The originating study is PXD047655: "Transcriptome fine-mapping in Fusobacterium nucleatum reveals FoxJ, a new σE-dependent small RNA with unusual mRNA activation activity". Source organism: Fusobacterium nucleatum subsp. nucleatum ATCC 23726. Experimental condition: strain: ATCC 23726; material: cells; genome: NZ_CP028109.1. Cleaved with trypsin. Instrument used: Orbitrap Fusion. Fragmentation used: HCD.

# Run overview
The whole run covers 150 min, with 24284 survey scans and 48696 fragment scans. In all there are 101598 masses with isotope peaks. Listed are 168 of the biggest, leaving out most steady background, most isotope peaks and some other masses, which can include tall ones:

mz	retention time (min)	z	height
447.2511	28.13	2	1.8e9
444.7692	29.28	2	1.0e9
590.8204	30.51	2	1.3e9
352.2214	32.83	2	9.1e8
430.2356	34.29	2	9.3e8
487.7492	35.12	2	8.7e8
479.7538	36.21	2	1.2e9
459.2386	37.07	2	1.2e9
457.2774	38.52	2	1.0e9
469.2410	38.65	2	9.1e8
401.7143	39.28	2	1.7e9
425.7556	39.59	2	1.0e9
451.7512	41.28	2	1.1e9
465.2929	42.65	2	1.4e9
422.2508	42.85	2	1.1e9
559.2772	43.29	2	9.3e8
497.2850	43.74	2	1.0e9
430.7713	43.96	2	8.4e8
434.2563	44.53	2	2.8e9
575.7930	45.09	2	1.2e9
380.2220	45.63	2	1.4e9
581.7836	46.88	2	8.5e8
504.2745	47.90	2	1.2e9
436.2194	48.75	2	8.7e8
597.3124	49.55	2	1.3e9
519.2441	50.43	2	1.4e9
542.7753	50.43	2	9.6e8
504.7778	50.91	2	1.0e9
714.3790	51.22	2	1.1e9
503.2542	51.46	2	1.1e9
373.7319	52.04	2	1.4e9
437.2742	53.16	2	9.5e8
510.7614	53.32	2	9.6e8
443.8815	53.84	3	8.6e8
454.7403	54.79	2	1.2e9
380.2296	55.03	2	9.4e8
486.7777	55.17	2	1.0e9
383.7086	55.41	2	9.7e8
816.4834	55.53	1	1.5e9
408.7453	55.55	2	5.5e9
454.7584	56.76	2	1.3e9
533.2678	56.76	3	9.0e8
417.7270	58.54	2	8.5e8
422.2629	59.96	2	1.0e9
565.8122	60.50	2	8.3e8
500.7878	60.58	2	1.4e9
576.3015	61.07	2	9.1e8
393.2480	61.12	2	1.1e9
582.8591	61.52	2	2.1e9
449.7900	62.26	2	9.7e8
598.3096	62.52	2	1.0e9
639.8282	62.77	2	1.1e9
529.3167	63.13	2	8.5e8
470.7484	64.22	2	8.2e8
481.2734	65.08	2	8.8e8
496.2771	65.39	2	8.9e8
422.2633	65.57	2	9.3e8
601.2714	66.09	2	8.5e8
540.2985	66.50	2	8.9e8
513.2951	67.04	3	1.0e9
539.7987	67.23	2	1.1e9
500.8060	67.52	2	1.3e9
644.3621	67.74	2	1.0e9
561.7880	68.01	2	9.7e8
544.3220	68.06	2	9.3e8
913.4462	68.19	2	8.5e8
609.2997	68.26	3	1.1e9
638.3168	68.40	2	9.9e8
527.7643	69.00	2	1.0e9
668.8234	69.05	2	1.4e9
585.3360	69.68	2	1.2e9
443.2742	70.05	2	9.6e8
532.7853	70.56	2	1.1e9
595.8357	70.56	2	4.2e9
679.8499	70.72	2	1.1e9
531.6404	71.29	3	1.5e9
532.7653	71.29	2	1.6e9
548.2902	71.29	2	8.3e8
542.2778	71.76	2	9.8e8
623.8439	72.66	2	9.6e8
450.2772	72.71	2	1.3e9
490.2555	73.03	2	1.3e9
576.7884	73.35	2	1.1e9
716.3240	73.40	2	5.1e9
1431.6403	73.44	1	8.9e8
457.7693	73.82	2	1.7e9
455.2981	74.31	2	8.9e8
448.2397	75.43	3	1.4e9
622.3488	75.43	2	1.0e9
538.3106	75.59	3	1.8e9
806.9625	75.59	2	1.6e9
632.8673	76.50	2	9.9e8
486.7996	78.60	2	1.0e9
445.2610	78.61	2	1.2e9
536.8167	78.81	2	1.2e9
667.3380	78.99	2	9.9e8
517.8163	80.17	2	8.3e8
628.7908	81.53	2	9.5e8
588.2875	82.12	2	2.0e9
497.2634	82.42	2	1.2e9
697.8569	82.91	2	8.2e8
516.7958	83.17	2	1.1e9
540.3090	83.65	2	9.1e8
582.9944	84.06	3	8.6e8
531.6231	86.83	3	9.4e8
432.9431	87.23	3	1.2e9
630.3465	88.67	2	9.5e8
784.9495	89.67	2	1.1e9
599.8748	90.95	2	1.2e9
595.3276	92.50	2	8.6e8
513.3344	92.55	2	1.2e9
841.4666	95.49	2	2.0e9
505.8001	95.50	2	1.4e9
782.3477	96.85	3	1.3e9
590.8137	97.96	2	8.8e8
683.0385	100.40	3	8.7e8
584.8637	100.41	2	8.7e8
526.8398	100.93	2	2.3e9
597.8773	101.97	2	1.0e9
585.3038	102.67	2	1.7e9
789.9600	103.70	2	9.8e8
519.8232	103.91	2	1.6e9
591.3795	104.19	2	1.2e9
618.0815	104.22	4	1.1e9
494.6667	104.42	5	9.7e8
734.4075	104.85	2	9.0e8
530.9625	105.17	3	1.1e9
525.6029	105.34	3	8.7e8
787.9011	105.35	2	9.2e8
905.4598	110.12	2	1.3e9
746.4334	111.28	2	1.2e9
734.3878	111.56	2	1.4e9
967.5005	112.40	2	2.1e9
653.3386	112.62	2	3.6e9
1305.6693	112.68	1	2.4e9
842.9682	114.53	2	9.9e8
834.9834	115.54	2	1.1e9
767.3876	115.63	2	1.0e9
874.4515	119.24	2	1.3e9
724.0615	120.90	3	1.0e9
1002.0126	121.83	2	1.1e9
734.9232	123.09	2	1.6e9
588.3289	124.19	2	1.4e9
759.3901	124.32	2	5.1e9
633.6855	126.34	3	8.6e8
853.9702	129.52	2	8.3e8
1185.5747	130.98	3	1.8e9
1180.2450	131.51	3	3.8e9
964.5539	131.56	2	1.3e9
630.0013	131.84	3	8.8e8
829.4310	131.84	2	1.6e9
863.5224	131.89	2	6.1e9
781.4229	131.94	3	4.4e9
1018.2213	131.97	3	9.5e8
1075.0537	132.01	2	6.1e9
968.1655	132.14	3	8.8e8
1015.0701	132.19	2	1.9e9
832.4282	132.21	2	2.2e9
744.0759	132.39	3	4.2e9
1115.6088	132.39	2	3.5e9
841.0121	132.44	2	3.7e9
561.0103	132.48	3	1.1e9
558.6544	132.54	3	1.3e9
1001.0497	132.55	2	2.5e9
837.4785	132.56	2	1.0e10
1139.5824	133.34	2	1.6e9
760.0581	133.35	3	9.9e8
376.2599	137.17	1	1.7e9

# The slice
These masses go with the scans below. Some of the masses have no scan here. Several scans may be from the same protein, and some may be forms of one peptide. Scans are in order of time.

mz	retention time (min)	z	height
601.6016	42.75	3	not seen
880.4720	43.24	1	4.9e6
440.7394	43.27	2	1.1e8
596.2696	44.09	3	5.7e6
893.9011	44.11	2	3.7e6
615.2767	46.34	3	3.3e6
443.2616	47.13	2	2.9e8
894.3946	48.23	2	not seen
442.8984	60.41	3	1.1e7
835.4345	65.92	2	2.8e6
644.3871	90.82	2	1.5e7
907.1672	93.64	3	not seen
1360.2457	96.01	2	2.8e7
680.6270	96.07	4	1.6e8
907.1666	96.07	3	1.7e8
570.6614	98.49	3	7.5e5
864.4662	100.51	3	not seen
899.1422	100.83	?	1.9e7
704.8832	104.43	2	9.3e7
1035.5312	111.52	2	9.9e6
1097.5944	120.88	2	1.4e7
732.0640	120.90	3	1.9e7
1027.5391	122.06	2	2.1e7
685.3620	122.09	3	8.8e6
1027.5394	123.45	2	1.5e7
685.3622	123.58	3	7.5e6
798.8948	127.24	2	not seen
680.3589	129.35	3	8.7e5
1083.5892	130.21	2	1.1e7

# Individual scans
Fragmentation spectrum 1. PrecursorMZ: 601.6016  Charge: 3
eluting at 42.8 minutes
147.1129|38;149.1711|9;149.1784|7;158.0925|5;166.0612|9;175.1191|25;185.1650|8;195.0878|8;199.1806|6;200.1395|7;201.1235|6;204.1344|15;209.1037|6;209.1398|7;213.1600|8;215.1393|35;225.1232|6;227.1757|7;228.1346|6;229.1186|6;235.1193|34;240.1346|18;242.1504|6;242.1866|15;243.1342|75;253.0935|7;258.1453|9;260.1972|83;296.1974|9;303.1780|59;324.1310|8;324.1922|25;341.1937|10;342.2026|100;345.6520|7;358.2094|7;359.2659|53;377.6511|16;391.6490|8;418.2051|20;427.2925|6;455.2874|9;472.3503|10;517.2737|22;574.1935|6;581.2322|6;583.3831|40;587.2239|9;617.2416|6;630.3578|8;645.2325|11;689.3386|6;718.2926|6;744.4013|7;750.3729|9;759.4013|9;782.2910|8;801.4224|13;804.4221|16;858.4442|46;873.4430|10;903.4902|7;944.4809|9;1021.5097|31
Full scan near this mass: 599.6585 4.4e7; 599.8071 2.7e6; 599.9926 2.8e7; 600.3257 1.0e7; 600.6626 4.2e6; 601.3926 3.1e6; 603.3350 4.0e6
Putative peptide: M(ox)SSHDAHYGGNLVDGAR
Probability: 99%
Also possible: none
Protein: 3-aminobutyryl-CoA ammonia lyase (kal, Q8RHX1)
Interpreted peaks: 158.09: y1-NH3 | 175.12: y1 | 303.18: y3 | 324.13: internal HDA | 391.65: b7++ | 418.21: y4 | 517.27: y5 | 574.19: b5 | 581.23: b6-CH4SO | 587.22: b11++ | 630.36: y6 | 645.23: b6 | 718.29: b7-CH4SO | 744.40: y7 | 782.29: b7 | 801.42: y8 | 858.44: y9 | 1021.51: y10

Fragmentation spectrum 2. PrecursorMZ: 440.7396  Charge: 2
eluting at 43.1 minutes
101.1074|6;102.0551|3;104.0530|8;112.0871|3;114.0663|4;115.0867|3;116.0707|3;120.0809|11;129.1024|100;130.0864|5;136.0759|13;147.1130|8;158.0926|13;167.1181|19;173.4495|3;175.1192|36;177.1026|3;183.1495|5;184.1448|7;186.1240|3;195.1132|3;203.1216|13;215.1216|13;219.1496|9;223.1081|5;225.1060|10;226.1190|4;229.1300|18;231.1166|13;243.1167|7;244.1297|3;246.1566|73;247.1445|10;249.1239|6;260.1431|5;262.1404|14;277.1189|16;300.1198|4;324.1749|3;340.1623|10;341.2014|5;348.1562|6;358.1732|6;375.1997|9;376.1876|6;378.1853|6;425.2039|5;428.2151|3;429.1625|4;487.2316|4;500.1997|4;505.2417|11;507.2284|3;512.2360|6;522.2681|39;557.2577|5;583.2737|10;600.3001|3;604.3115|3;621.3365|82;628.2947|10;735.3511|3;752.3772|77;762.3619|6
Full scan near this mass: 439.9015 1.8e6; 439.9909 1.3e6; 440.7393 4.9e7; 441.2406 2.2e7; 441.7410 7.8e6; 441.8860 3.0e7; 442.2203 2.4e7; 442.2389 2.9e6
Putative peptide: KMVFEAR
Probability: 99%
Also possible: none
Protein: 3-aminobutyryl-CoA ammonia lyase (kal, Q8RHX1)
Interpreted peaks: 101.11: a1 | 102.06: imm(E) | 104.05: imm(M) | 112.09: imm(R-NH3) | 120.08: imm(F) | 158.09: y1-NH3 | 175.12: y1 | 203.12: internal MV-CO | 219.15: internal VF-CO | 229.13: y2-NH3 | 231.12: internal MV | 243.12: b2-NH3 | 246.16: y2 | 247.14: internal VF | 249.12: internal FE-CO | 260.14: b2 | 277.12: internal FE | 341.20: b3-H2O | 348.16: internal FEA | 358.17: y3-NH3 | 375.20: y3 | 376.19: internal VFE | 378.19: internal MVF | 505.24: y4-NH3 | 507.23: internal MVFE | 522.27: y4 | 604.31: y5-NH3 | 621.34: y5 | 735.35: y6-NH3 | 752.38: y6

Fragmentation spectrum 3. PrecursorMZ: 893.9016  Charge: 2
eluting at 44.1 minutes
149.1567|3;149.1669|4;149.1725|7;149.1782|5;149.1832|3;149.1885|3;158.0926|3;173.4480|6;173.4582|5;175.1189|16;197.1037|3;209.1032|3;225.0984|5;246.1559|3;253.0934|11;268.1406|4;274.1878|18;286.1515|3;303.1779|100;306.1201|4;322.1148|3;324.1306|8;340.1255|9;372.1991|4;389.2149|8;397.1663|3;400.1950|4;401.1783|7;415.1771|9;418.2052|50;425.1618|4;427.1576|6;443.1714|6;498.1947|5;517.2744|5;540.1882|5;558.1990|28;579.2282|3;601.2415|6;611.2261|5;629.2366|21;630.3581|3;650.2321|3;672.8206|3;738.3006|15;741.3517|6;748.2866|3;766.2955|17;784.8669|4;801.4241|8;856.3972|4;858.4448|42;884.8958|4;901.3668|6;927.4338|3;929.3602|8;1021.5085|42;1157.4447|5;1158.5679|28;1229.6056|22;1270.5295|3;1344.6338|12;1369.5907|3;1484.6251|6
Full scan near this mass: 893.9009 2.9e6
Compared with scan 1, this peptide measures about 15.99 Da lighter. The peaks in common include that scan's y1, y3, y4, y5, y6, y8, y9 and y10. Shifted by that mass, divided by the ion's charge: scan 1's b5 to 558.20, b6 to 629.24, b7 to 766.30, b11++ to 579.23.
Putative peptide: MSSHDAHYGGNLVDGAR
Probability: 99%
Also possible: none
Protein: 3-aminobutyryl-CoA ammonia lyase (kal, Q8RHX1)
Interpreted peaks: 158.09: y1-NH3 | 175.12: y1 | 197.10: internal SH-CO | 209.10: internal AH | 225.10: internal SH | 246.16: y2 | 253.09: internal HD | 286.15: y3-NH3 | 303.18: y3 | 322.11: internal SHD-H2O | 324.13: internal HDA | 340.13: internal SHD | 400.20: y4-H2O | 401.18: y4-NH3 | 415.18: a4 | 418.21: y4 | 425.16: b4-H2O | 427.16: internal SSHD | 443.17: b4 | 517.27: y5 | 540.19: b5-H2O | 558.20: b5 | 579.23: b11++ | 601.24: a6 | 611.23: b6-H2O | 629.24: b6 | 630.36: y6 | 672.82: y13++ | 738.30: a7 | 741.35: y14++ | 748.29: b7-H2O | 766.30: b7 | 784.87: y15++ | 801.42: y8 | 858.44: y9 | 884.90: p-H2O++ | 901.37: a8 | 929.36: b8 | 1021.51: y10 | 1157.44: b11 | 1158.57: y11 | 1229.61: y12 | 1270.53: b12 | 1344.63: y13 | 1369.59: b13 | 1484.63: b14

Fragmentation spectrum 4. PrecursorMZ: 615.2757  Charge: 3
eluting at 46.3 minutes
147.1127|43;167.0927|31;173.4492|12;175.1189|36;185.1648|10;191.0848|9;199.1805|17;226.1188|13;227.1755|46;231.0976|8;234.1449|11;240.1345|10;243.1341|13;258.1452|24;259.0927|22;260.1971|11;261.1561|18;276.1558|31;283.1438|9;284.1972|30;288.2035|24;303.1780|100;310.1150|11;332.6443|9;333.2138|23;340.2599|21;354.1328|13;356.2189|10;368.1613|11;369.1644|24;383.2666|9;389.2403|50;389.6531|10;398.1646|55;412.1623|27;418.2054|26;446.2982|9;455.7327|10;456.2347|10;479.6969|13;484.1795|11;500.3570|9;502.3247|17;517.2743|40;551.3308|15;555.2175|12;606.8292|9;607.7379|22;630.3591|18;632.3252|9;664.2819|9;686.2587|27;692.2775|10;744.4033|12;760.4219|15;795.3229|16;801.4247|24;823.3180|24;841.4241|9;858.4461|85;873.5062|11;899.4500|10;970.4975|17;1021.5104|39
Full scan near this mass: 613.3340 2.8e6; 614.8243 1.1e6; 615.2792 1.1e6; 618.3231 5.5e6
Relative to scan 3, this peptide measures about 57.02 Da heavier. The peaks in common include scan 3's y1, y3, y4, y5, y6, y8, y9 and y10. Moved by the same mass, divided by the ion's charge: scan 3's b6 to 686.26, b7 to 823.32, b11++ to 607.74.
Putative peptide: MSSH(cam)DAHYGGNLVDGAR
Probability: 55%
Also possible: (cam)-MSSHDAHYGGNLVDGAR 10%
The site of the modification is ambiguous.
Protein: 3-aminobutyryl-CoA ammonia lyase (kal, Q8RHX1), if the peptide is right
Interpreted peaks under the best match: 175.12: y1 | 191.08: a2 | 303.18: y3 | 412.16: b7++ | 418.21: y4 | 484.18: internal SSH(cam)D | 517.27: y5 | 607.74: b11++ | 630.36: y6 | 664.28: b12++ | 686.26: b6 | 744.40: y7 | 795.32: a7 | 801.42: y8 | 823.32: b7 | 841.42: y9-NH3 | 858.45: y9 | 1021.51: y10

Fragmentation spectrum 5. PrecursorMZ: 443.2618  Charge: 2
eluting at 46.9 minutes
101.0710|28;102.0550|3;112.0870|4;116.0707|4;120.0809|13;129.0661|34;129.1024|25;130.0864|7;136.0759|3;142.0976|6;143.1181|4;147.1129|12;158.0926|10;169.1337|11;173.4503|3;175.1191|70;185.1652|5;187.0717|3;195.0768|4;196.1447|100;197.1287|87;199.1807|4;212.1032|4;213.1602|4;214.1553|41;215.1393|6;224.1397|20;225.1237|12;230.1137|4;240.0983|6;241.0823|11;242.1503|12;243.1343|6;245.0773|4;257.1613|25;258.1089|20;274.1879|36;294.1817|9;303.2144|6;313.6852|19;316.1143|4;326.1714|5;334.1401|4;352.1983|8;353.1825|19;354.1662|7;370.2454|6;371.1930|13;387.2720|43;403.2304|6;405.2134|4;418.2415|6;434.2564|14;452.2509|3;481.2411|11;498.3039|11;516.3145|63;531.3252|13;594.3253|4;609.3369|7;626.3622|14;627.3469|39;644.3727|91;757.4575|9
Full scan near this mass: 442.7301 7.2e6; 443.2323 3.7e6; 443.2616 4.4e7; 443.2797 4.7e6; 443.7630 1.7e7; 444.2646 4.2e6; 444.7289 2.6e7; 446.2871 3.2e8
Putative peptide: QIQEIVR
Probability: 99%
Also possible: none
Protein: ABC transporter, substrate-binding protein, family 5 (oppA3, D5RBV3)
Interpreted peaks: 101.07: a1 | 102.06: imm(E) | 112.09: imm(R-NH3) | 158.09: y1-NH3 | 175.12: y1 | 185.17: internal IV-CO | 213.16: internal IV | 214.16: a2 | 215.14: internal EI-CO | 224.14: b2-H2O | 225.12: b2-NH3 | 230.11: internal QE-CO | 240.10: internal QE-H2O | 242.15: b2 | 243.13: internal EI | 257.16: y2-NH3 | 258.11: internal QE | 274.19: y2 | 313.69: y5-H2O++ | 352.20: b3-H2O | 353.18: b3-NH3 | 370.25: y3-NH3 | 371.19: internal IQE | 387.27: y3 | 434.26: p-H2O++ | 481.24: b4-H2O | 498.30: y4-H2O | 516.31: y4 | 594.33: b5-H2O | 626.36: y5-H2O | 627.35: y5-NH3 | 644.37: y5 | 757.46: y6

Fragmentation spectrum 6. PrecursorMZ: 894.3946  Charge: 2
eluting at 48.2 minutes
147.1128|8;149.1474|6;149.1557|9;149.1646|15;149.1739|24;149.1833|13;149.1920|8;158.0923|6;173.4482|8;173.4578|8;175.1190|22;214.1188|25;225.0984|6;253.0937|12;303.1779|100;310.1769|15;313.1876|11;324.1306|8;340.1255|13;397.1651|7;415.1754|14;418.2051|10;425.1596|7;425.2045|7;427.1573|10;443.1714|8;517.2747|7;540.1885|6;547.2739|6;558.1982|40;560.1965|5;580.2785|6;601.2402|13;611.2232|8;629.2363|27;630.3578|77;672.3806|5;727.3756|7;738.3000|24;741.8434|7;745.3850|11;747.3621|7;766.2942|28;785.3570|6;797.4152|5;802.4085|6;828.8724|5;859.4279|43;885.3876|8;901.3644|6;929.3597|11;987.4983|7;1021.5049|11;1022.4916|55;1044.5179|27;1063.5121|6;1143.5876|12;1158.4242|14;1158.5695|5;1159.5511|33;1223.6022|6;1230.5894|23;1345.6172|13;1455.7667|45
Against scan 3, this peptide measures about 0.99 Da heavier. The peaks in common include that scan's b6, b7, b8, y1, y3, y4, y5 and y6. Shifted by that mass: that scan's b11 to 1158.42, y8 to 802.41, y9 to 859.43, y10 to 1022.49, y11 to 1159.55.
Putative peptide: MSSHDAHYGGN(deam)LVDGAR
Probability: 99%
Also possible: none
Protein: 3-aminobutyryl-CoA ammonia lyase (kal, Q8RHX1)
Interpreted peaks: 158.09: y1-NH3 | 175.12: y1 | 225.10: internal SH | 253.09: internal HD | 303.18: y3 | 324.13: internal HDA | 340.13: internal SHD | 415.18: a4 | 418.21: y4 | 425.16: b4-H2O | 427.16: internal SSHD | 443.17: b4 | 517.27: y5 | 540.19: b5-H2O | 558.20: b5 | 580.28: y11++ | 601.24: a6 | 611.22: b6-H2O | 629.24: b6 | 630.36: y6 | 727.38: y7-H2O | 738.30: a7 | 741.84: y14++ | 745.39: y7 | 766.29: b7 | 785.36: y15++ | 802.41: y8 | 828.87: y16++ | 859.43: y9 | 885.39: p-H2O++ | 901.36: a8 | 929.36: b8 | 1022.49: y10 | 1158.42: b11 | 1159.55: y11 | 1230.59: y12 | 1345.62: y13

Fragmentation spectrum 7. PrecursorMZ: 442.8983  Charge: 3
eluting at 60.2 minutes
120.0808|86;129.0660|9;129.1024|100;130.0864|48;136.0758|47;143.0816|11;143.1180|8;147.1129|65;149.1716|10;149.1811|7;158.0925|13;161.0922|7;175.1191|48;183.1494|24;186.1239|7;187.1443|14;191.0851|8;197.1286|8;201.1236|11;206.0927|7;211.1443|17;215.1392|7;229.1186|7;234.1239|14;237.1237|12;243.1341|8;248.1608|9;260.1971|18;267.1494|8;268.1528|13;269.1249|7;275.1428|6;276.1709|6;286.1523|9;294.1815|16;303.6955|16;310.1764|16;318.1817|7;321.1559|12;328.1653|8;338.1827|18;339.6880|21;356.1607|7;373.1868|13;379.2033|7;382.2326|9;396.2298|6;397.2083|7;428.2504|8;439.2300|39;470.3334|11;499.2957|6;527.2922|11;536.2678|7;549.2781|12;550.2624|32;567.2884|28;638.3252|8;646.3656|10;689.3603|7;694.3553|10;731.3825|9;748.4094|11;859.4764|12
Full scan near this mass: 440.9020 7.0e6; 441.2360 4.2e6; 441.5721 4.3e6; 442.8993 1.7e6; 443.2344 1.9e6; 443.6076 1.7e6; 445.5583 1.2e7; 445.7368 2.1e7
Putative peptide: NFKLDAAQTYR
Probability: 99%
Also possible: none
Protein: ABC transporter, substrate-binding protein, family 5 (oppA3, D5RBV3)
Interpreted peaks: 120.08: imm(F) | 136.08: imm(Y) | 158.09: y1-NH3 | 175.12: y1 | 234.12: a2 | 275.14: y4-H2O++ | 321.16: y2-NH3 | 338.18: y2 | 373.19: b3-NH3 | 428.25: internal KLDA | 439.23: y3 | 549.28: y4-H2O | 550.26: y4-NH3 | 567.29: y4 | 638.33: y5 | 689.36: b6
Another precursor seems to contribute: ERIQFGKPIIK/3 at m/z 443.61, with 147.11: y1 | 260.20: y2 | 286.15: b2 | 470.33: y4 | 527.29: b4 | 731.38: b6 | 859.48: b7

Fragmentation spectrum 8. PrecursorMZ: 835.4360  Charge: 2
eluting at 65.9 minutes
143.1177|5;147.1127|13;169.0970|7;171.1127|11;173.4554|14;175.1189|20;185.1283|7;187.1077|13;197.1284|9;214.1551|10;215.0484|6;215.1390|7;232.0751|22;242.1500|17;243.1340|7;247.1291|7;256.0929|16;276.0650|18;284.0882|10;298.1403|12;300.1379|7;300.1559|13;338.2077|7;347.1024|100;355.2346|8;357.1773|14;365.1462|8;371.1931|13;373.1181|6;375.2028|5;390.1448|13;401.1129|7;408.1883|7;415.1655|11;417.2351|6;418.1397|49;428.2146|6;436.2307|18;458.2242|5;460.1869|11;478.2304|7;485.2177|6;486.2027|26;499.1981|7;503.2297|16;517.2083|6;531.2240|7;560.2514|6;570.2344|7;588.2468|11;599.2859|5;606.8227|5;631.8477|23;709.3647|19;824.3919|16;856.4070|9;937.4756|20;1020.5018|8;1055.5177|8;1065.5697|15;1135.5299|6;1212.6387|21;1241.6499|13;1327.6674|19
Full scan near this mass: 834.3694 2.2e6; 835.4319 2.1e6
Putative peptide: DVKN(deam)FKLDAAQTYR
Probability: 99%
Also possible: none
Protein: ABC transporter, substrate-binding protein, family 5 (oppA3, D5RBV3)
Interpreted peaks: 175.12: y1 | 187.11: a2 | 458.22: b4 | 606.82: y10++ | 709.36: y6 | 824.39: y7 | 937.48: y8 | 1065.57: y9 | 1212.64: y10 | 1327.67: y11

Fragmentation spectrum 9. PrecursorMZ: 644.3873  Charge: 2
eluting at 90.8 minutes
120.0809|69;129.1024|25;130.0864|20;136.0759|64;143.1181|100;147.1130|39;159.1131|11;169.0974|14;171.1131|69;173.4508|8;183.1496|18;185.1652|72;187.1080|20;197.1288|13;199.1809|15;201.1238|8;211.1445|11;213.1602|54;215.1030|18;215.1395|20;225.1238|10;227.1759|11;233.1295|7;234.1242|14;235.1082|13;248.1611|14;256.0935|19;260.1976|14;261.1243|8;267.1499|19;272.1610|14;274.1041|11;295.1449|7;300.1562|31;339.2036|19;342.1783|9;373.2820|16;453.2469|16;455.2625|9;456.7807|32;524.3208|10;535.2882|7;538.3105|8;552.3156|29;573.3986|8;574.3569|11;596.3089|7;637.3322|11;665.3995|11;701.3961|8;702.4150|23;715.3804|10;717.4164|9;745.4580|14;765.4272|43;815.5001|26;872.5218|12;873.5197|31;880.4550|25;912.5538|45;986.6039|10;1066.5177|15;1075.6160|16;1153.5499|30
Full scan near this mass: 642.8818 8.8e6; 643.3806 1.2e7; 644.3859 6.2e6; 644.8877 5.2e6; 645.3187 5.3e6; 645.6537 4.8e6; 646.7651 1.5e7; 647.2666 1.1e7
Putative peptide: IVYPLQNVITK
Probability: 99%
Also possible: none
Protein: ABC transporter, substrate-binding protein, family 5 (oppA3, D5RBV3)
Interpreted peaks: 129.10: y1-H2O | 130.09: y1-NH3 | 136.08: imm(Y) | 147.11: y1 | 185.17: a2 | 213.16: b2 | 248.16: y2 | 339.20: internal PLQ | 342.18: internal QNV | 453.25: internal PLQN | 455.26: b4-H2O | 456.78: y8++ | 538.31: y9++ | 552.32: internal PLQNV | 574.36: y5 | 665.40: internal PLQNVI | 702.42: y6 | 815.50: y7 | 912.55: y8 | 1075.62: y9

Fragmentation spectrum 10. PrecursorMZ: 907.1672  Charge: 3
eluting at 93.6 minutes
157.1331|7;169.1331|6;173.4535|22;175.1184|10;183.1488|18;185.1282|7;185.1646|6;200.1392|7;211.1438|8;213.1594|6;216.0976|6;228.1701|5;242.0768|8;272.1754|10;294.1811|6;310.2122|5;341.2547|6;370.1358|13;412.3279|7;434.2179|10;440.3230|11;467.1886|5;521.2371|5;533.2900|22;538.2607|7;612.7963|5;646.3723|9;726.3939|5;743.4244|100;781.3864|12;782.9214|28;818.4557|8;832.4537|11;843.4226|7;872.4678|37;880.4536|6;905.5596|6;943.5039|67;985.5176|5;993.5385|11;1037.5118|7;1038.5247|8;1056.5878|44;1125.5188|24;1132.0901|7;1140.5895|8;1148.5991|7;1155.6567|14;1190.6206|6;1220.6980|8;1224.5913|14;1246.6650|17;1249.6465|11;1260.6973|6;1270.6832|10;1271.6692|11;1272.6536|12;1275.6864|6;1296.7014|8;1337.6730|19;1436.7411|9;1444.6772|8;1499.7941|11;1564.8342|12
Putative peptide: KVIVPRPDISDSAADVLAEPIVVC(cam)R
Probability: 99%
Also possible: none
Protein: 3-aminobutyryl-CoA ammonia lyase (kal, Q8RHX1)
Interpreted peaks: 157.13: internal LA-CO | 175.12: y1 | 185.13: internal LA | 185.16: internal VI-CO | 211.14: b2-NH3 | 213.16: internal VI | 228.17: b2 | 310.21: internal IVP | 341.25: b3 | 412.33: a4 | 434.22: y3 | 440.32: b4 | 533.29: y4 | 646.37: y5 | 726.39: y6-NH3 | 743.42: y6 | 782.92: b15++ | 832.45: b16++ | 872.47: y7 | 905.56: b8 | 943.50: y8 | 1056.59: y9 | 1140.59: y21++ | 1155.66: y10 | 1220.70: b11 | 1246.67: y23++ | 1270.68: y11 | 1499.79: y14 | 1564.83: b15

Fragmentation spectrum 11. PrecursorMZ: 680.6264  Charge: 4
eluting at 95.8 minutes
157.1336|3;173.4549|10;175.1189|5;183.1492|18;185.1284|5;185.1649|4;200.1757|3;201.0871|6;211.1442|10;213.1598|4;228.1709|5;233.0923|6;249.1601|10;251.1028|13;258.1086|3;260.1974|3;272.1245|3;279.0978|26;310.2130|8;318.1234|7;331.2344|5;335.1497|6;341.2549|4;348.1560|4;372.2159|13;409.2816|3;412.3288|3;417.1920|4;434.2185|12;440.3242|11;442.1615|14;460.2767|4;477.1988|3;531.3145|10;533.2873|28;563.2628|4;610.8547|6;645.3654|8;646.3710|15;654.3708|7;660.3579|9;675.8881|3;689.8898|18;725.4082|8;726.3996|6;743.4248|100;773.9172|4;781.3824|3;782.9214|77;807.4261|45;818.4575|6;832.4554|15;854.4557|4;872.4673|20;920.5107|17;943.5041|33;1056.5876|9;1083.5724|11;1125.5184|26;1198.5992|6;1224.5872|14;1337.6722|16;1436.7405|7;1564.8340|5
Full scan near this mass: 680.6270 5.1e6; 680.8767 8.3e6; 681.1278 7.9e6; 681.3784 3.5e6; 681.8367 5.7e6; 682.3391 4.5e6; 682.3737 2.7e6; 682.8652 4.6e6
The same neutral mass as scan 10, in a different charge state, but 2 min later. The peaks in common include scan 10's y1, y3, y4, y5, y6, y7, y8 and y9.
Putative peptide: KVIVPRPDISDSAADVLAEPIVVC(cam)R
Probability: 99%
Also possible: none
Protein: 3-aminobutyryl-CoA ammonia lyase (kal, Q8RHX1)
Interpreted peaks: 157.13: internal LA-CO | 175.12: y1 | 185.13: internal LA | 185.16: internal VI-CO | 200.18: a2 | 201.09: internal AE | 211.14: b2-NH3 | 213.16: internal VI | 228.17: b2 | 258.11: internal AAD | 310.21: internal IVP | 318.12: y2-NH3 | 335.15: y2 | 341.25: b3 | 372.22: y6++ | 409.28: internal VIVP | 412.33: a4 | 417.19: y3-NH3 | 434.22: y3 | 440.32: b4 | 533.29: y4 | 610.85: b11++ | 645.37: b12-H2O++ | 646.37: y5 | 654.37: b12++ | 689.89: b13++ | 725.41: b14++ | 726.40: y6-NH3 | 743.42: y6 | 773.92: b15-H2O++ | 782.92: b15++ | 832.46: b16++ | 854.46: y7-H2O | 872.47: y7 | 943.50: y8 | 1056.59: y9 | 1564.83: b15
Another precursor seems to contribute: YDYIFEAEALK/2 at m/z 681.34, with 260.20: y2 | 279.10: b2 | 331.23: y3 | 442.16: b3 | 460.28: y4 | 531.31: y5 | 660.36: y6 | 807.43: y7 | 920.51: y8 | 1083.57: y9 | 1198.60: y10

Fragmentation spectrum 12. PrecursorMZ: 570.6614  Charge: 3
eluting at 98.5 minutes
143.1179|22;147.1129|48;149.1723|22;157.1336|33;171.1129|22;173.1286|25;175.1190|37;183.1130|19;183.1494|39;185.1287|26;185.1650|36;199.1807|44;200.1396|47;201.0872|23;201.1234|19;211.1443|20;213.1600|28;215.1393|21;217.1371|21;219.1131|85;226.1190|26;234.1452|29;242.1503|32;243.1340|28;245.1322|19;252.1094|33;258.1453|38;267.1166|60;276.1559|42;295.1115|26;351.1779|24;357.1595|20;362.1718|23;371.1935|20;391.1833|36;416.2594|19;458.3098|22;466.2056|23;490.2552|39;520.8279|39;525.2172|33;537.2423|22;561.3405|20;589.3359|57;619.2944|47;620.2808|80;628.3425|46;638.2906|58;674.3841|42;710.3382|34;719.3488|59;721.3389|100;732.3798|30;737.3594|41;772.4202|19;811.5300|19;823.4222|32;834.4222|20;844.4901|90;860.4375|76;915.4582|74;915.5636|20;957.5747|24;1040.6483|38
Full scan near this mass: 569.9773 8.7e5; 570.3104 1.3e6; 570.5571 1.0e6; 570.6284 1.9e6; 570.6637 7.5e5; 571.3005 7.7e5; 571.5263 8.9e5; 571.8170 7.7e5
Putative peptide: no peptide assigned

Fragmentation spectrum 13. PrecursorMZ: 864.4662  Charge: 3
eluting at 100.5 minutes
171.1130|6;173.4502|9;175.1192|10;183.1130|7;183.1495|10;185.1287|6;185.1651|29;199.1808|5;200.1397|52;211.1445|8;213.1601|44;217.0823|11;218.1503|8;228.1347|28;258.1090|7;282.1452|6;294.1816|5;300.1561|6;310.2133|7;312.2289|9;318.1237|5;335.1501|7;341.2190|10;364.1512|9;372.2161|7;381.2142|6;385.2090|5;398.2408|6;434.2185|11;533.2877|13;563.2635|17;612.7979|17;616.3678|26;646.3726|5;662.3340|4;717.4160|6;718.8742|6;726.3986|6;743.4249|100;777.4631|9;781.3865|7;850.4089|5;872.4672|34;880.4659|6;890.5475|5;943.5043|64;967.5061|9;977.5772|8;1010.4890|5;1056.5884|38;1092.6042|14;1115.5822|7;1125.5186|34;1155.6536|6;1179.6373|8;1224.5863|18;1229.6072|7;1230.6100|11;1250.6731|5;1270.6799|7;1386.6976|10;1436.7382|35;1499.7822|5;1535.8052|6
Against scan 11, this peptide measures about 128.10 Da lighter. The peaks in common include that scan's y3, y4, y5, y6, y6++, y7, y8 and y9. Moved by the same mass, divided by the ion's charge: that scan's b3 to 213.16 (b2 here), b4 to 312.23 (b3 here), b15 to 1436.74 (b14 here), b15++ to 718.87 (b14++ here).
Putative peptide: VIVPRPDISDSAADVLAEPIVVC(cam)R
Probability: 99%
Also possible: none
Protein: 3-aminobutyryl-CoA ammonia lyase (kal, Q8RHX1)
Interpreted peaks: 175.12: y1 | 183.15: internal PI-CO | 185.13: internal LA | 185.17: a2 | 211.14: internal PI | 213.16: b2 | 258.11: internal AAD | 310.21: internal IVP | 312.23: b3 | 318.12: y2-NH3 | 335.15: y2 | 372.22: y6++ | 434.22: y3 | 533.29: y4 | 646.37: y5 | 718.87: b14++ | 726.40: y6-NH3 | 743.42: y6 | 777.46: b7 | 872.47: y7 | 890.55: b8 | 943.50: y8 | 977.58: b9 | 1056.59: y9 | 1092.60: b10 | 1155.65: y10 | 1179.64: b11 | 1250.67: b12 | 1270.68: y11 | 1436.74: b14 | 1499.78: y14 | 1535.81: b15
Another precursor seems to contribute: NILGVDFSYTPTTVAK/2 at m/z 863.46, with 218.15: y2 | 228.13: b2 | 341.22: b3 | 398.24: b4 | 616.37: y6 | 717.42: y7 | 967.51: y9 | 1229.61: y11

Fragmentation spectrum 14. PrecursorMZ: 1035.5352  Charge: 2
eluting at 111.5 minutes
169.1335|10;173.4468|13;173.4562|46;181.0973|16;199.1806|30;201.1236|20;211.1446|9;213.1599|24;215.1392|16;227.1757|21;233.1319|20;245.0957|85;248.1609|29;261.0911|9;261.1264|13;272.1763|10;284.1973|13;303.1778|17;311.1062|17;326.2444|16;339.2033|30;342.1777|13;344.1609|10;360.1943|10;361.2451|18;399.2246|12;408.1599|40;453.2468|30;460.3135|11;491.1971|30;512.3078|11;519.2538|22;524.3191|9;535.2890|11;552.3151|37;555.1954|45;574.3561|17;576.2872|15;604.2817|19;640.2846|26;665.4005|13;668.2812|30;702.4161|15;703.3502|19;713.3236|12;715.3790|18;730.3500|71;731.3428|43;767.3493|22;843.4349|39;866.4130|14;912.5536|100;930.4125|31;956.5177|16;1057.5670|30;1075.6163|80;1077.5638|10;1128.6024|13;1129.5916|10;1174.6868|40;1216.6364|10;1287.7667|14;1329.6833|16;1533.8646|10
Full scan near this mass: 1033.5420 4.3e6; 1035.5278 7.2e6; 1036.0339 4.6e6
Relative to scan 9, this peptide measures about 782.30 Da heavier. The peaks in common include scan 9's y2, y5, y6, y8 and y9.
Putative peptide: DIPM(ox)YM(ox)IVYPLQNVITK
Probability: 99%
Also possible: none
Protein: ABC transporter, substrate-binding protein, family 5 (oppA3, D5RBV3)
Interpreted peaks: 201.12: a2 | 248.16: y2 | 339.20: internal PLQ | 342.18: internal QNV | 360.19: internal M(ox)IV | 361.25: y3 | 408.16: internal PM(ox)Y | 453.25: internal PLQN | 460.31: y4 | 552.32: internal PLQNV | 555.20: internal PM(ox)YM(ox) | 574.36: y5 | 665.40: internal PLQNVI | 668.28: internal PM(ox)YM(ox)I | 702.42: y6 | 767.35: internal PM(ox)YM(ox)IV | 912.55: y8 | 1075.62: y9 | 1174.69: y10 | 1287.77: y11 | 1533.86: y13-CH4SO

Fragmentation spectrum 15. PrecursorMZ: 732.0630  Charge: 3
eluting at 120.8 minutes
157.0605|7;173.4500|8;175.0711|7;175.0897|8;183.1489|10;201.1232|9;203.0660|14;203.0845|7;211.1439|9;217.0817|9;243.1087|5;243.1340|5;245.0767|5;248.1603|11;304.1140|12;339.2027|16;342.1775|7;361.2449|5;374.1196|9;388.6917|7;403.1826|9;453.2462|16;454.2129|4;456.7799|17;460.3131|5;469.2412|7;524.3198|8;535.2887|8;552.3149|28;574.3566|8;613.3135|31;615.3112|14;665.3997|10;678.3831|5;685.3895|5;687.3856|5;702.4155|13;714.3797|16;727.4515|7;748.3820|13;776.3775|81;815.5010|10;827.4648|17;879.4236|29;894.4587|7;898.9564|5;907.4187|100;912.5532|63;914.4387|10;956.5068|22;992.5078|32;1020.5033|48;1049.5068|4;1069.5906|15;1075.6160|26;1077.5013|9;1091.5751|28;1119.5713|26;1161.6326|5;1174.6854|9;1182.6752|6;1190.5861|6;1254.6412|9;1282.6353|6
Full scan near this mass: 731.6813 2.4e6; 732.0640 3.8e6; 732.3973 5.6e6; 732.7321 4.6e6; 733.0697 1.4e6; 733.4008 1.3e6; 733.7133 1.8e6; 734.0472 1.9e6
Against scan 9, this peptide measures about 906.41 Da heavier. Shared peaks include that scan's y2, y5, y6, y7, y8, y8++ and y9. Shifted by that mass: that scan's b2 to 1119.57 (b9 here).
Putative peptide: RDIPMYMIVYPLQNVITK
Probability: 99%
Also possible: none
Protein: ABC transporter, substrate-binding protein, family 5 (oppA3, D5RBV3)
Interpreted peaks: 183.15: internal IP-CO | 211.14: internal IP | 243.11: internal QN | 248.16: y2 | 339.20: internal PLQ | 342.18: internal QNV | 361.24: y3 | 388.69: b6++ | 453.25: internal PLQN | 454.21: b7++ | 456.78: y8++ | 460.31: y4 | 552.31: internal PLQNV | 574.36: y5 | 613.31: b5 | 665.40: internal PLQNVI | 685.39: y6-NH3 | 702.42: y6 | 748.38: a6 | 776.38: b6 | 815.50: y7 | 879.42: a7 | 907.42: b7 | 912.55: y8 | 992.51: a8 | 1020.50: b8 | 1075.62: y9 | 1091.58: a9 | 1119.57: b9 | 1174.69: y10 | 1254.64: a10 | 1282.64: b10

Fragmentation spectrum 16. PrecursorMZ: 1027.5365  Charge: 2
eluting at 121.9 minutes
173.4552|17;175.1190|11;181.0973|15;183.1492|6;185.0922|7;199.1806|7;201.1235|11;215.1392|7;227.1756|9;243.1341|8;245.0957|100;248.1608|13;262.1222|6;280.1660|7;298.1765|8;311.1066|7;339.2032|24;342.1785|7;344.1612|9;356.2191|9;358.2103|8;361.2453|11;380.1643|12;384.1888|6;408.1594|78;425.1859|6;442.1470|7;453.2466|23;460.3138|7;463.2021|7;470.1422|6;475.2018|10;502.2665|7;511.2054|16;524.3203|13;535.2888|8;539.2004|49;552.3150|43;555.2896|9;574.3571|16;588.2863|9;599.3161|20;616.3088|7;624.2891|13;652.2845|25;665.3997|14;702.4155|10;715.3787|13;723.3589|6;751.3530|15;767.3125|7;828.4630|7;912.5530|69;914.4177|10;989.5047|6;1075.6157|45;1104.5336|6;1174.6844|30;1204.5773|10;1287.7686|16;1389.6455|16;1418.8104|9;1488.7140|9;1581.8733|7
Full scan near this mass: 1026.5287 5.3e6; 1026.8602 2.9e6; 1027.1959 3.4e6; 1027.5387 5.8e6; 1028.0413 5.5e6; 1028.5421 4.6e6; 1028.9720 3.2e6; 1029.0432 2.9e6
Against scan 14, this peptide measures about 16.00 Da lighter. Shared peaks include that scan's y3, y4, y5, y6, y8, y9, y10 and y11.
Putative peptide: DIPM(ox)YMIVYPLQNVITK
Probability: 98%
Also possible: none
Protein: ABC transporter, substrate-binding protein, family 5 (oppA3, D5RBV3)
Interpreted peaks: 201.12: a2 | 248.16: y2 | 298.18: a3 | 339.20: internal PLQ | 342.18: internal QNV | 361.25: y3 | 408.16: internal PM(ox)Y | 442.15: internal M(ox)YM | 453.25: internal PLQN | 460.31: y4 | 502.27: internal YPLQ | 539.20: internal PM(ox)YM | 552.32: internal PLQNV | 574.36: y5 | 652.28: internal PM(ox)YMI | 665.40: internal PLQNVI | 702.42: y6 | 751.35: internal PM(ox)YMIV | 767.31: b6 | 912.55: y8 | 1075.62: y9 | 1174.68: y10 | 1287.77: y11 | 1418.81: y12 | 1581.87: y13

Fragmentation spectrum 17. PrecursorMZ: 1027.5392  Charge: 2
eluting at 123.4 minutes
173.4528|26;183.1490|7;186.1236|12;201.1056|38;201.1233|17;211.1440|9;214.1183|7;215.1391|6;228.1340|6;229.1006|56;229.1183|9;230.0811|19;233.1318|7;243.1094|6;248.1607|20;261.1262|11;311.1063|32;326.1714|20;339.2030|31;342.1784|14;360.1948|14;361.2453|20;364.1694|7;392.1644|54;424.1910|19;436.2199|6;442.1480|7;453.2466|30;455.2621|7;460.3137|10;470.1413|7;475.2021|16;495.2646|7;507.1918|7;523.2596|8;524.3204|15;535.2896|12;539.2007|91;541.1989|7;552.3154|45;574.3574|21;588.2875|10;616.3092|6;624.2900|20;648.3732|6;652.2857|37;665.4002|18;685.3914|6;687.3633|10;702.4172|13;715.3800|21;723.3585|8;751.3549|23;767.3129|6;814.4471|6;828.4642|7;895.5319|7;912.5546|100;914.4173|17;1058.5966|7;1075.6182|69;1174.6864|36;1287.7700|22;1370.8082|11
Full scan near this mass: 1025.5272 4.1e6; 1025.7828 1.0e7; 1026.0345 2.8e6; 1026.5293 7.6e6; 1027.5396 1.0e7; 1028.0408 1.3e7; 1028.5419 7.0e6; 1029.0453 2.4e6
Same precursor as scan 16, but 2 min later. A modification may sit on another residue here, which would move the fragments between the two sites. The peaks in common include scan 16's y3, y4, y5, y6, y8, y9, y10 and y11.
Putative peptide: DIPMYM(ox)IVYPLQNVITK
Probability: 90%
Also possible: DIPM(ox)YMIVYPLQNVITK 10%
The site of the modification is ambiguous.
Protein: ABC transporter, substrate-binding protein, family 5 (oppA3, D5RBV3)
Interpreted peaks under the best match: 201.12: a2 | 229.12: b2 | 248.16: y2 | 326.17: b3 | 339.20: internal PLQ | 342.18: internal QNV | 360.19: internal M(ox)IV | 361.25: y3 | 392.16: internal PMY | 424.19: internal YM(ox)I | 442.15: internal MYM(ox) | 453.25: internal PLQN | 455.26: internal LQNV | 460.31: y4 | 523.26: internal YM(ox)IV | 539.20: internal PMYM(ox) | 552.32: internal PLQNV | 574.36: y5 | 652.29: internal PMYM(ox)I | 665.40: internal PLQNVI | 685.39: y6-NH3 | 702.42: y6 | 751.35: internal PMYM(ox)IV | 767.31: b6 | 895.53: y8-NH3 | 912.55: y8 | 1058.60: y9-NH3 | 1075.62: y9 | 1174.69: y10 | 1287.77: y11 | 1370.81: y12-CH4SO

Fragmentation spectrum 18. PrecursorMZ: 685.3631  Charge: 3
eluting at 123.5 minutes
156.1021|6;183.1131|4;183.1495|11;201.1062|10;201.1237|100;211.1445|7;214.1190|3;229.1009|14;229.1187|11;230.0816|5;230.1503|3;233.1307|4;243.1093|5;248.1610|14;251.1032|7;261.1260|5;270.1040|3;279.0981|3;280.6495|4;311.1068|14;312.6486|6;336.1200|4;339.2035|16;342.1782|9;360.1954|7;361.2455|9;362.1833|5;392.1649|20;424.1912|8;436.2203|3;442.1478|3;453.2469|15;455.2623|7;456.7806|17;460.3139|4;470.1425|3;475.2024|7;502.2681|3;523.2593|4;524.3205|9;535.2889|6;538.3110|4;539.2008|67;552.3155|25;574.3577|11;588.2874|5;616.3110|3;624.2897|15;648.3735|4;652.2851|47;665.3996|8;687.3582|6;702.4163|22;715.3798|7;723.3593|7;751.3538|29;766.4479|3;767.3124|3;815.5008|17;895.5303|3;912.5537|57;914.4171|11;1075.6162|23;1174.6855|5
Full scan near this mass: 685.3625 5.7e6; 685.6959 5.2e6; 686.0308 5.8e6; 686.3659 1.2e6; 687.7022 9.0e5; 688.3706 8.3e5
The same neutral mass as scan 17, in a different charge state and at about the same time. Shared peaks include that scan's y2, y3, y4, y5, y6, y8, y9 and y10.
Putative peptide: DIPMYM(ox)IVYPLQNVITK
Probability: 55%
Also possible: DIPM(ox)YMIVYPLQNVITK 45%
The site of the modification is ambiguous.
Protein: ABC transporter, substrate-binding protein, family 5 (oppA3, D5RBV3)
Interpreted peaks under the best match: 201.12: a2 | 229.12: b2 | 230.15: y2-H2O | 248.16: y2 | 339.20: internal PLQ | 342.18: internal QNV | 360.20: internal M(ox)IV | 361.25: y3 | 392.16: internal PMY | 424.19: internal YM(ox)I | 442.15: internal MYM(ox) | 453.25: internal PLQN | 455.26: internal LQNV | 456.78: y8++ | 460.31: y4 | 502.27: internal YPLQ | 523.26: internal YM(ox)IV | 538.31: y9++ | 539.20: internal PMYM(ox) | 552.32: internal PLQNV | 574.36: y5 | 652.29: internal PMYM(ox)I | 665.40: internal PLQNVI | 702.42: y6 | 751.35: internal PMYM(ox)IV | 767.31: b6 | 815.50: y7 | 895.53: y8-NH3 | 912.55: y8 | 1075.62: y9 | 1174.69: y10

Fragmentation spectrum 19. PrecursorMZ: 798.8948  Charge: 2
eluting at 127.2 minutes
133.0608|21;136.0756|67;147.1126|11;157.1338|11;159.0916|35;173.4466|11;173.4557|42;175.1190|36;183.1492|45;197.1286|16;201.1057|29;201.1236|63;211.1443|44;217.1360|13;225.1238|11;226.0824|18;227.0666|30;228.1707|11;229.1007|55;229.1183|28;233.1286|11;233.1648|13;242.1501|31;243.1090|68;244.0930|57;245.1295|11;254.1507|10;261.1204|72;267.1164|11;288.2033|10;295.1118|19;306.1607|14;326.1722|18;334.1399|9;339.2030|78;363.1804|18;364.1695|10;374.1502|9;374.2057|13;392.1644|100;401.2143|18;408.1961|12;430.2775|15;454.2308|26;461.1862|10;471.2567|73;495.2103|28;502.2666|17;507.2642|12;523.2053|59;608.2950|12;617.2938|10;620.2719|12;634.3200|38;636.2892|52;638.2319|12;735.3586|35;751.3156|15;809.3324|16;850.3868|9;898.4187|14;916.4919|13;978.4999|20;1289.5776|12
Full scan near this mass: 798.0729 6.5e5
Putative peptide: DIPMYMIVYPLQN
Probability: 70%
Also possible: DLPMYMIVYPLQN 30%
The I/L forms fit the peaks equally well.
Protein: ABC transporter, substrate-binding protein, family 5 (oppA3, D5RBV3)
Interpreted peaks under the best match: 133.06: y1 | 136.08: imm(Y) | 201.12: a2 | 229.12: b2 | 243.11: y2-H2O | 244.09: y2-NH3 | 261.12: y2 | 326.17: b3 | 339.20: internal PLQ | 374.21: y3 | 392.16: internal PMY | 408.20: internal YMI | 454.23: y4-NH3 | 471.26: y4 | 502.27: internal YPLQ | 507.26: internal YMIV | 523.21: internal PMYM | 617.29: y5-NH3 | 620.27: b5 | 634.32: y5 | 636.29: internal PMYMI | 735.36: internal PMYMIV | 751.32: b6

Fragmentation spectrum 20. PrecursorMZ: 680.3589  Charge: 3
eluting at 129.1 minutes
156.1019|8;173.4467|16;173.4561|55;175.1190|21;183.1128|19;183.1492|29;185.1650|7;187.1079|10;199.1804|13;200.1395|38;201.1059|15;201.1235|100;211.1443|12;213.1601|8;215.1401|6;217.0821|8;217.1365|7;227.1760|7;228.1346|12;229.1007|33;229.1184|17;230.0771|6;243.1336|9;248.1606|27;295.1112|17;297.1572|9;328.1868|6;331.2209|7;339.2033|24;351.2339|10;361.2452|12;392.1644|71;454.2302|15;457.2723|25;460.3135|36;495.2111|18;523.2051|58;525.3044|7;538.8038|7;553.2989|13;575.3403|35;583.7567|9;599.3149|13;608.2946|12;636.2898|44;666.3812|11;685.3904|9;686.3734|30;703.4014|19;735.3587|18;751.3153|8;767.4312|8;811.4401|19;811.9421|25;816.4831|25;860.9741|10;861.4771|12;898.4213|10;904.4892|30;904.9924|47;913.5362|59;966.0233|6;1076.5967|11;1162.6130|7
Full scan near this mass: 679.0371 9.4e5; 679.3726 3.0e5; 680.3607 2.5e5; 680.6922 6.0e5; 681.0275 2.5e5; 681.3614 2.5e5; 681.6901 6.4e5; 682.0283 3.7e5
Against scan 16, this peptide measures about 15.00 Da lighter. Shared peaks include scan 16's y2, y3 and y4.
Putative peptide: DIPMYMIVYPLQN(deam)VITK
Probability: 99%
Also possible: none
Protein: ABC transporter, substrate-binding protein, family 5 (oppA3, D5RBV3)
Interpreted peaks: 201.12: a2 | 229.12: b2 | 248.16: y2 | 328.19: internal N(deam)VI | 339.20: internal PLQ | 361.25: y3 | 392.16: internal PMY | 454.23: internal PLQN(deam) | 457.27: y8++ | 460.31: y4 | 523.21: internal PMYM | 538.80: y9++ | 553.30: internal PLQN(deam)V | 575.34: y5 | 636.29: internal PMYMI | 666.38: internal PLQN(deam)VI | 685.39: y6-H2O | 686.37: y6-NH3 | 703.40: y6 | 735.36: internal PMYMIV | 751.32: b6 | 816.48: y7 | 913.54: y8 | 1076.60: y9

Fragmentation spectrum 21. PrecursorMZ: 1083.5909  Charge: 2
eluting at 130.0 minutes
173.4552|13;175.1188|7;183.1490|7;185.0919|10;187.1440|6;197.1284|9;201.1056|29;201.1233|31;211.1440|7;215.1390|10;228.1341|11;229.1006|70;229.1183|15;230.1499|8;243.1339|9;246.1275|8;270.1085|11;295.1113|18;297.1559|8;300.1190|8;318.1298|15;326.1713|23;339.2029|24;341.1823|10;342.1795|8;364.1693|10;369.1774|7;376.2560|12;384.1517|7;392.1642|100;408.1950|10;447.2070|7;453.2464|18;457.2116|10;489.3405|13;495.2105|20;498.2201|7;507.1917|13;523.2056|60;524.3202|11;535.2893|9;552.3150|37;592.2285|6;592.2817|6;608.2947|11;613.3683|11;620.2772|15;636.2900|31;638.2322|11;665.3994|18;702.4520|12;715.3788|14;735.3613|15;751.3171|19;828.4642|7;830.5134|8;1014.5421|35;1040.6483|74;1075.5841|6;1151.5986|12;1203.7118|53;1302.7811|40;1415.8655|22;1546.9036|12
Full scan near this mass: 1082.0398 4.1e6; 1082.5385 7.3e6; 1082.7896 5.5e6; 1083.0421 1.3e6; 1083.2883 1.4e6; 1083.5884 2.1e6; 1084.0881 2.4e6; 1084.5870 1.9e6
Compared with scan 20, this peptide measures about 127.11 Da heavier. Recurring here: that scan's b2 and b6. Moved by the same mass: that scan's y5 to 702.45 (y6 here), y6 to 830.51 (y7 here), y8 to 1040.65 (y9 here), y9 to 1203.71 (y10 here).
Putative peptide: DIPMYMIVYPLQNVITKK
Probability: 99%
Also possible: none
Protein: ABC transporter, substrate-binding protein, family 5 (oppA3, D5RBV3)
Interpreted peaks: 201.12: a2 | 229.12: b2 | 326.17: b3 | 339.20: internal PLQ | 342.18: internal QNV | 376.26: y3 | 392.16: internal PMY | 408.20: internal YMI | 453.25: internal PLQN | 457.21: b4 | 489.34: y4 | 523.21: internal PMYM | 552.32: internal PLQNV | 592.28: a5 | 620.28: b5 | 636.29: internal PMYMI | 665.40: internal PLQNVI | 702.45: y6 | 735.36: internal PMYMIV | 751.32: b6 | 830.51: y7 | 1040.65: y9 | 1203.71: y10 | 1302.78: y11 | 1415.87: y12 | 1546.90: y13

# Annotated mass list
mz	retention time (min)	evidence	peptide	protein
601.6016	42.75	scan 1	M(ox)SSHDAHYGGNLVDGAR	kal
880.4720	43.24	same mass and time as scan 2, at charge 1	KMVFEAR	kal
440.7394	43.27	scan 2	KMVFEAR	kal
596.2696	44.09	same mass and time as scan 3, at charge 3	MSSHDAHYGGNLVDGAR	kal
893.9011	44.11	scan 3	MSSHDAHYGGNLVDGAR	kal
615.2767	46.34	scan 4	MSSH(cam)DAHYGGNLVDGAR (uncertain)	kal, if the peptide is right
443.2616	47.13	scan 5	QIQEIVR	oppA3
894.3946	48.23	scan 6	MSSHDAHYGGN(deam)LVDGAR	kal
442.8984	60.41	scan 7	NFKLDAAQTYR	oppA3
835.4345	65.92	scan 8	DVKN(deam)FKLDAAQTYR	oppA3
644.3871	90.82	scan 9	IVYPLQNVITK	oppA3
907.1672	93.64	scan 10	KVIVPRPDISDSAADVLAEPIVVC(cam)R	kal
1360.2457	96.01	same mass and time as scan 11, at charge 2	KVIVPRPDISDSAADVLAEPIVVC(cam)R	kal
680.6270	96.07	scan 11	KVIVPRPDISDSAADVLAEPIVVC(cam)R	kal
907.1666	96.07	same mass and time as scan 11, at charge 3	KVIVPRPDISDSAADVLAEPIVVC(cam)R	kal
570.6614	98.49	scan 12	not assigned	-
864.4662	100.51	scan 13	VIVPRPDISDSAADVLAEPIVVC(cam)R	kal
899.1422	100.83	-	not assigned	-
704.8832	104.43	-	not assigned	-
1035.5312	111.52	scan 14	DIPM(ox)YM(ox)IVYPLQNVITK	oppA3
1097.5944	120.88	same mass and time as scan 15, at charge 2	RDIPMYMIVYPLQNVITK	oppA3
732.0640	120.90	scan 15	RDIPMYMIVYPLQNVITK	oppA3
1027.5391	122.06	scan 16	DIPM(ox)YMIVYPLQNVITK	oppA3
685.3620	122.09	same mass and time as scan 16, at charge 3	DIPM(ox)YMIVYPLQNVITK	oppA3
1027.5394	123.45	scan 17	DIPMYM(ox)IVYPLQNVITK (site uncertain)	oppA3
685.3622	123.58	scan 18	DIPMYM(ox)IVYPLQNVITK (site uncertain)	oppA3
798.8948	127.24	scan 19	DIPMYMIVYPLQN (I or L uncertain)	oppA3
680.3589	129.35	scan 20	DIPMYMIVYPLQN(deam)VITK	oppA3
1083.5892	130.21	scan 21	DIPMYMIVYPLQNVITKK	oppA3

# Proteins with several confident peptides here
- Scans 1, 2, 3, 6, 10, 11 and 13: 4 peptides of 3-aminobutyryl-CoA ammonia lyase (kal, Q8RHX1). These scans cover residues 9-25 and 81-112 of its 128 residues. Scan 4 may belong here too.
- Scans 5, 7, 8, 9, 14, 15, 16, 17, 18, 19, 20 and 21: 8 peptides of ABC transporter, substrate-binding protein, family 5 (oppA3, D5RBV3). These scans cover residues 464-503 of its 511 residues.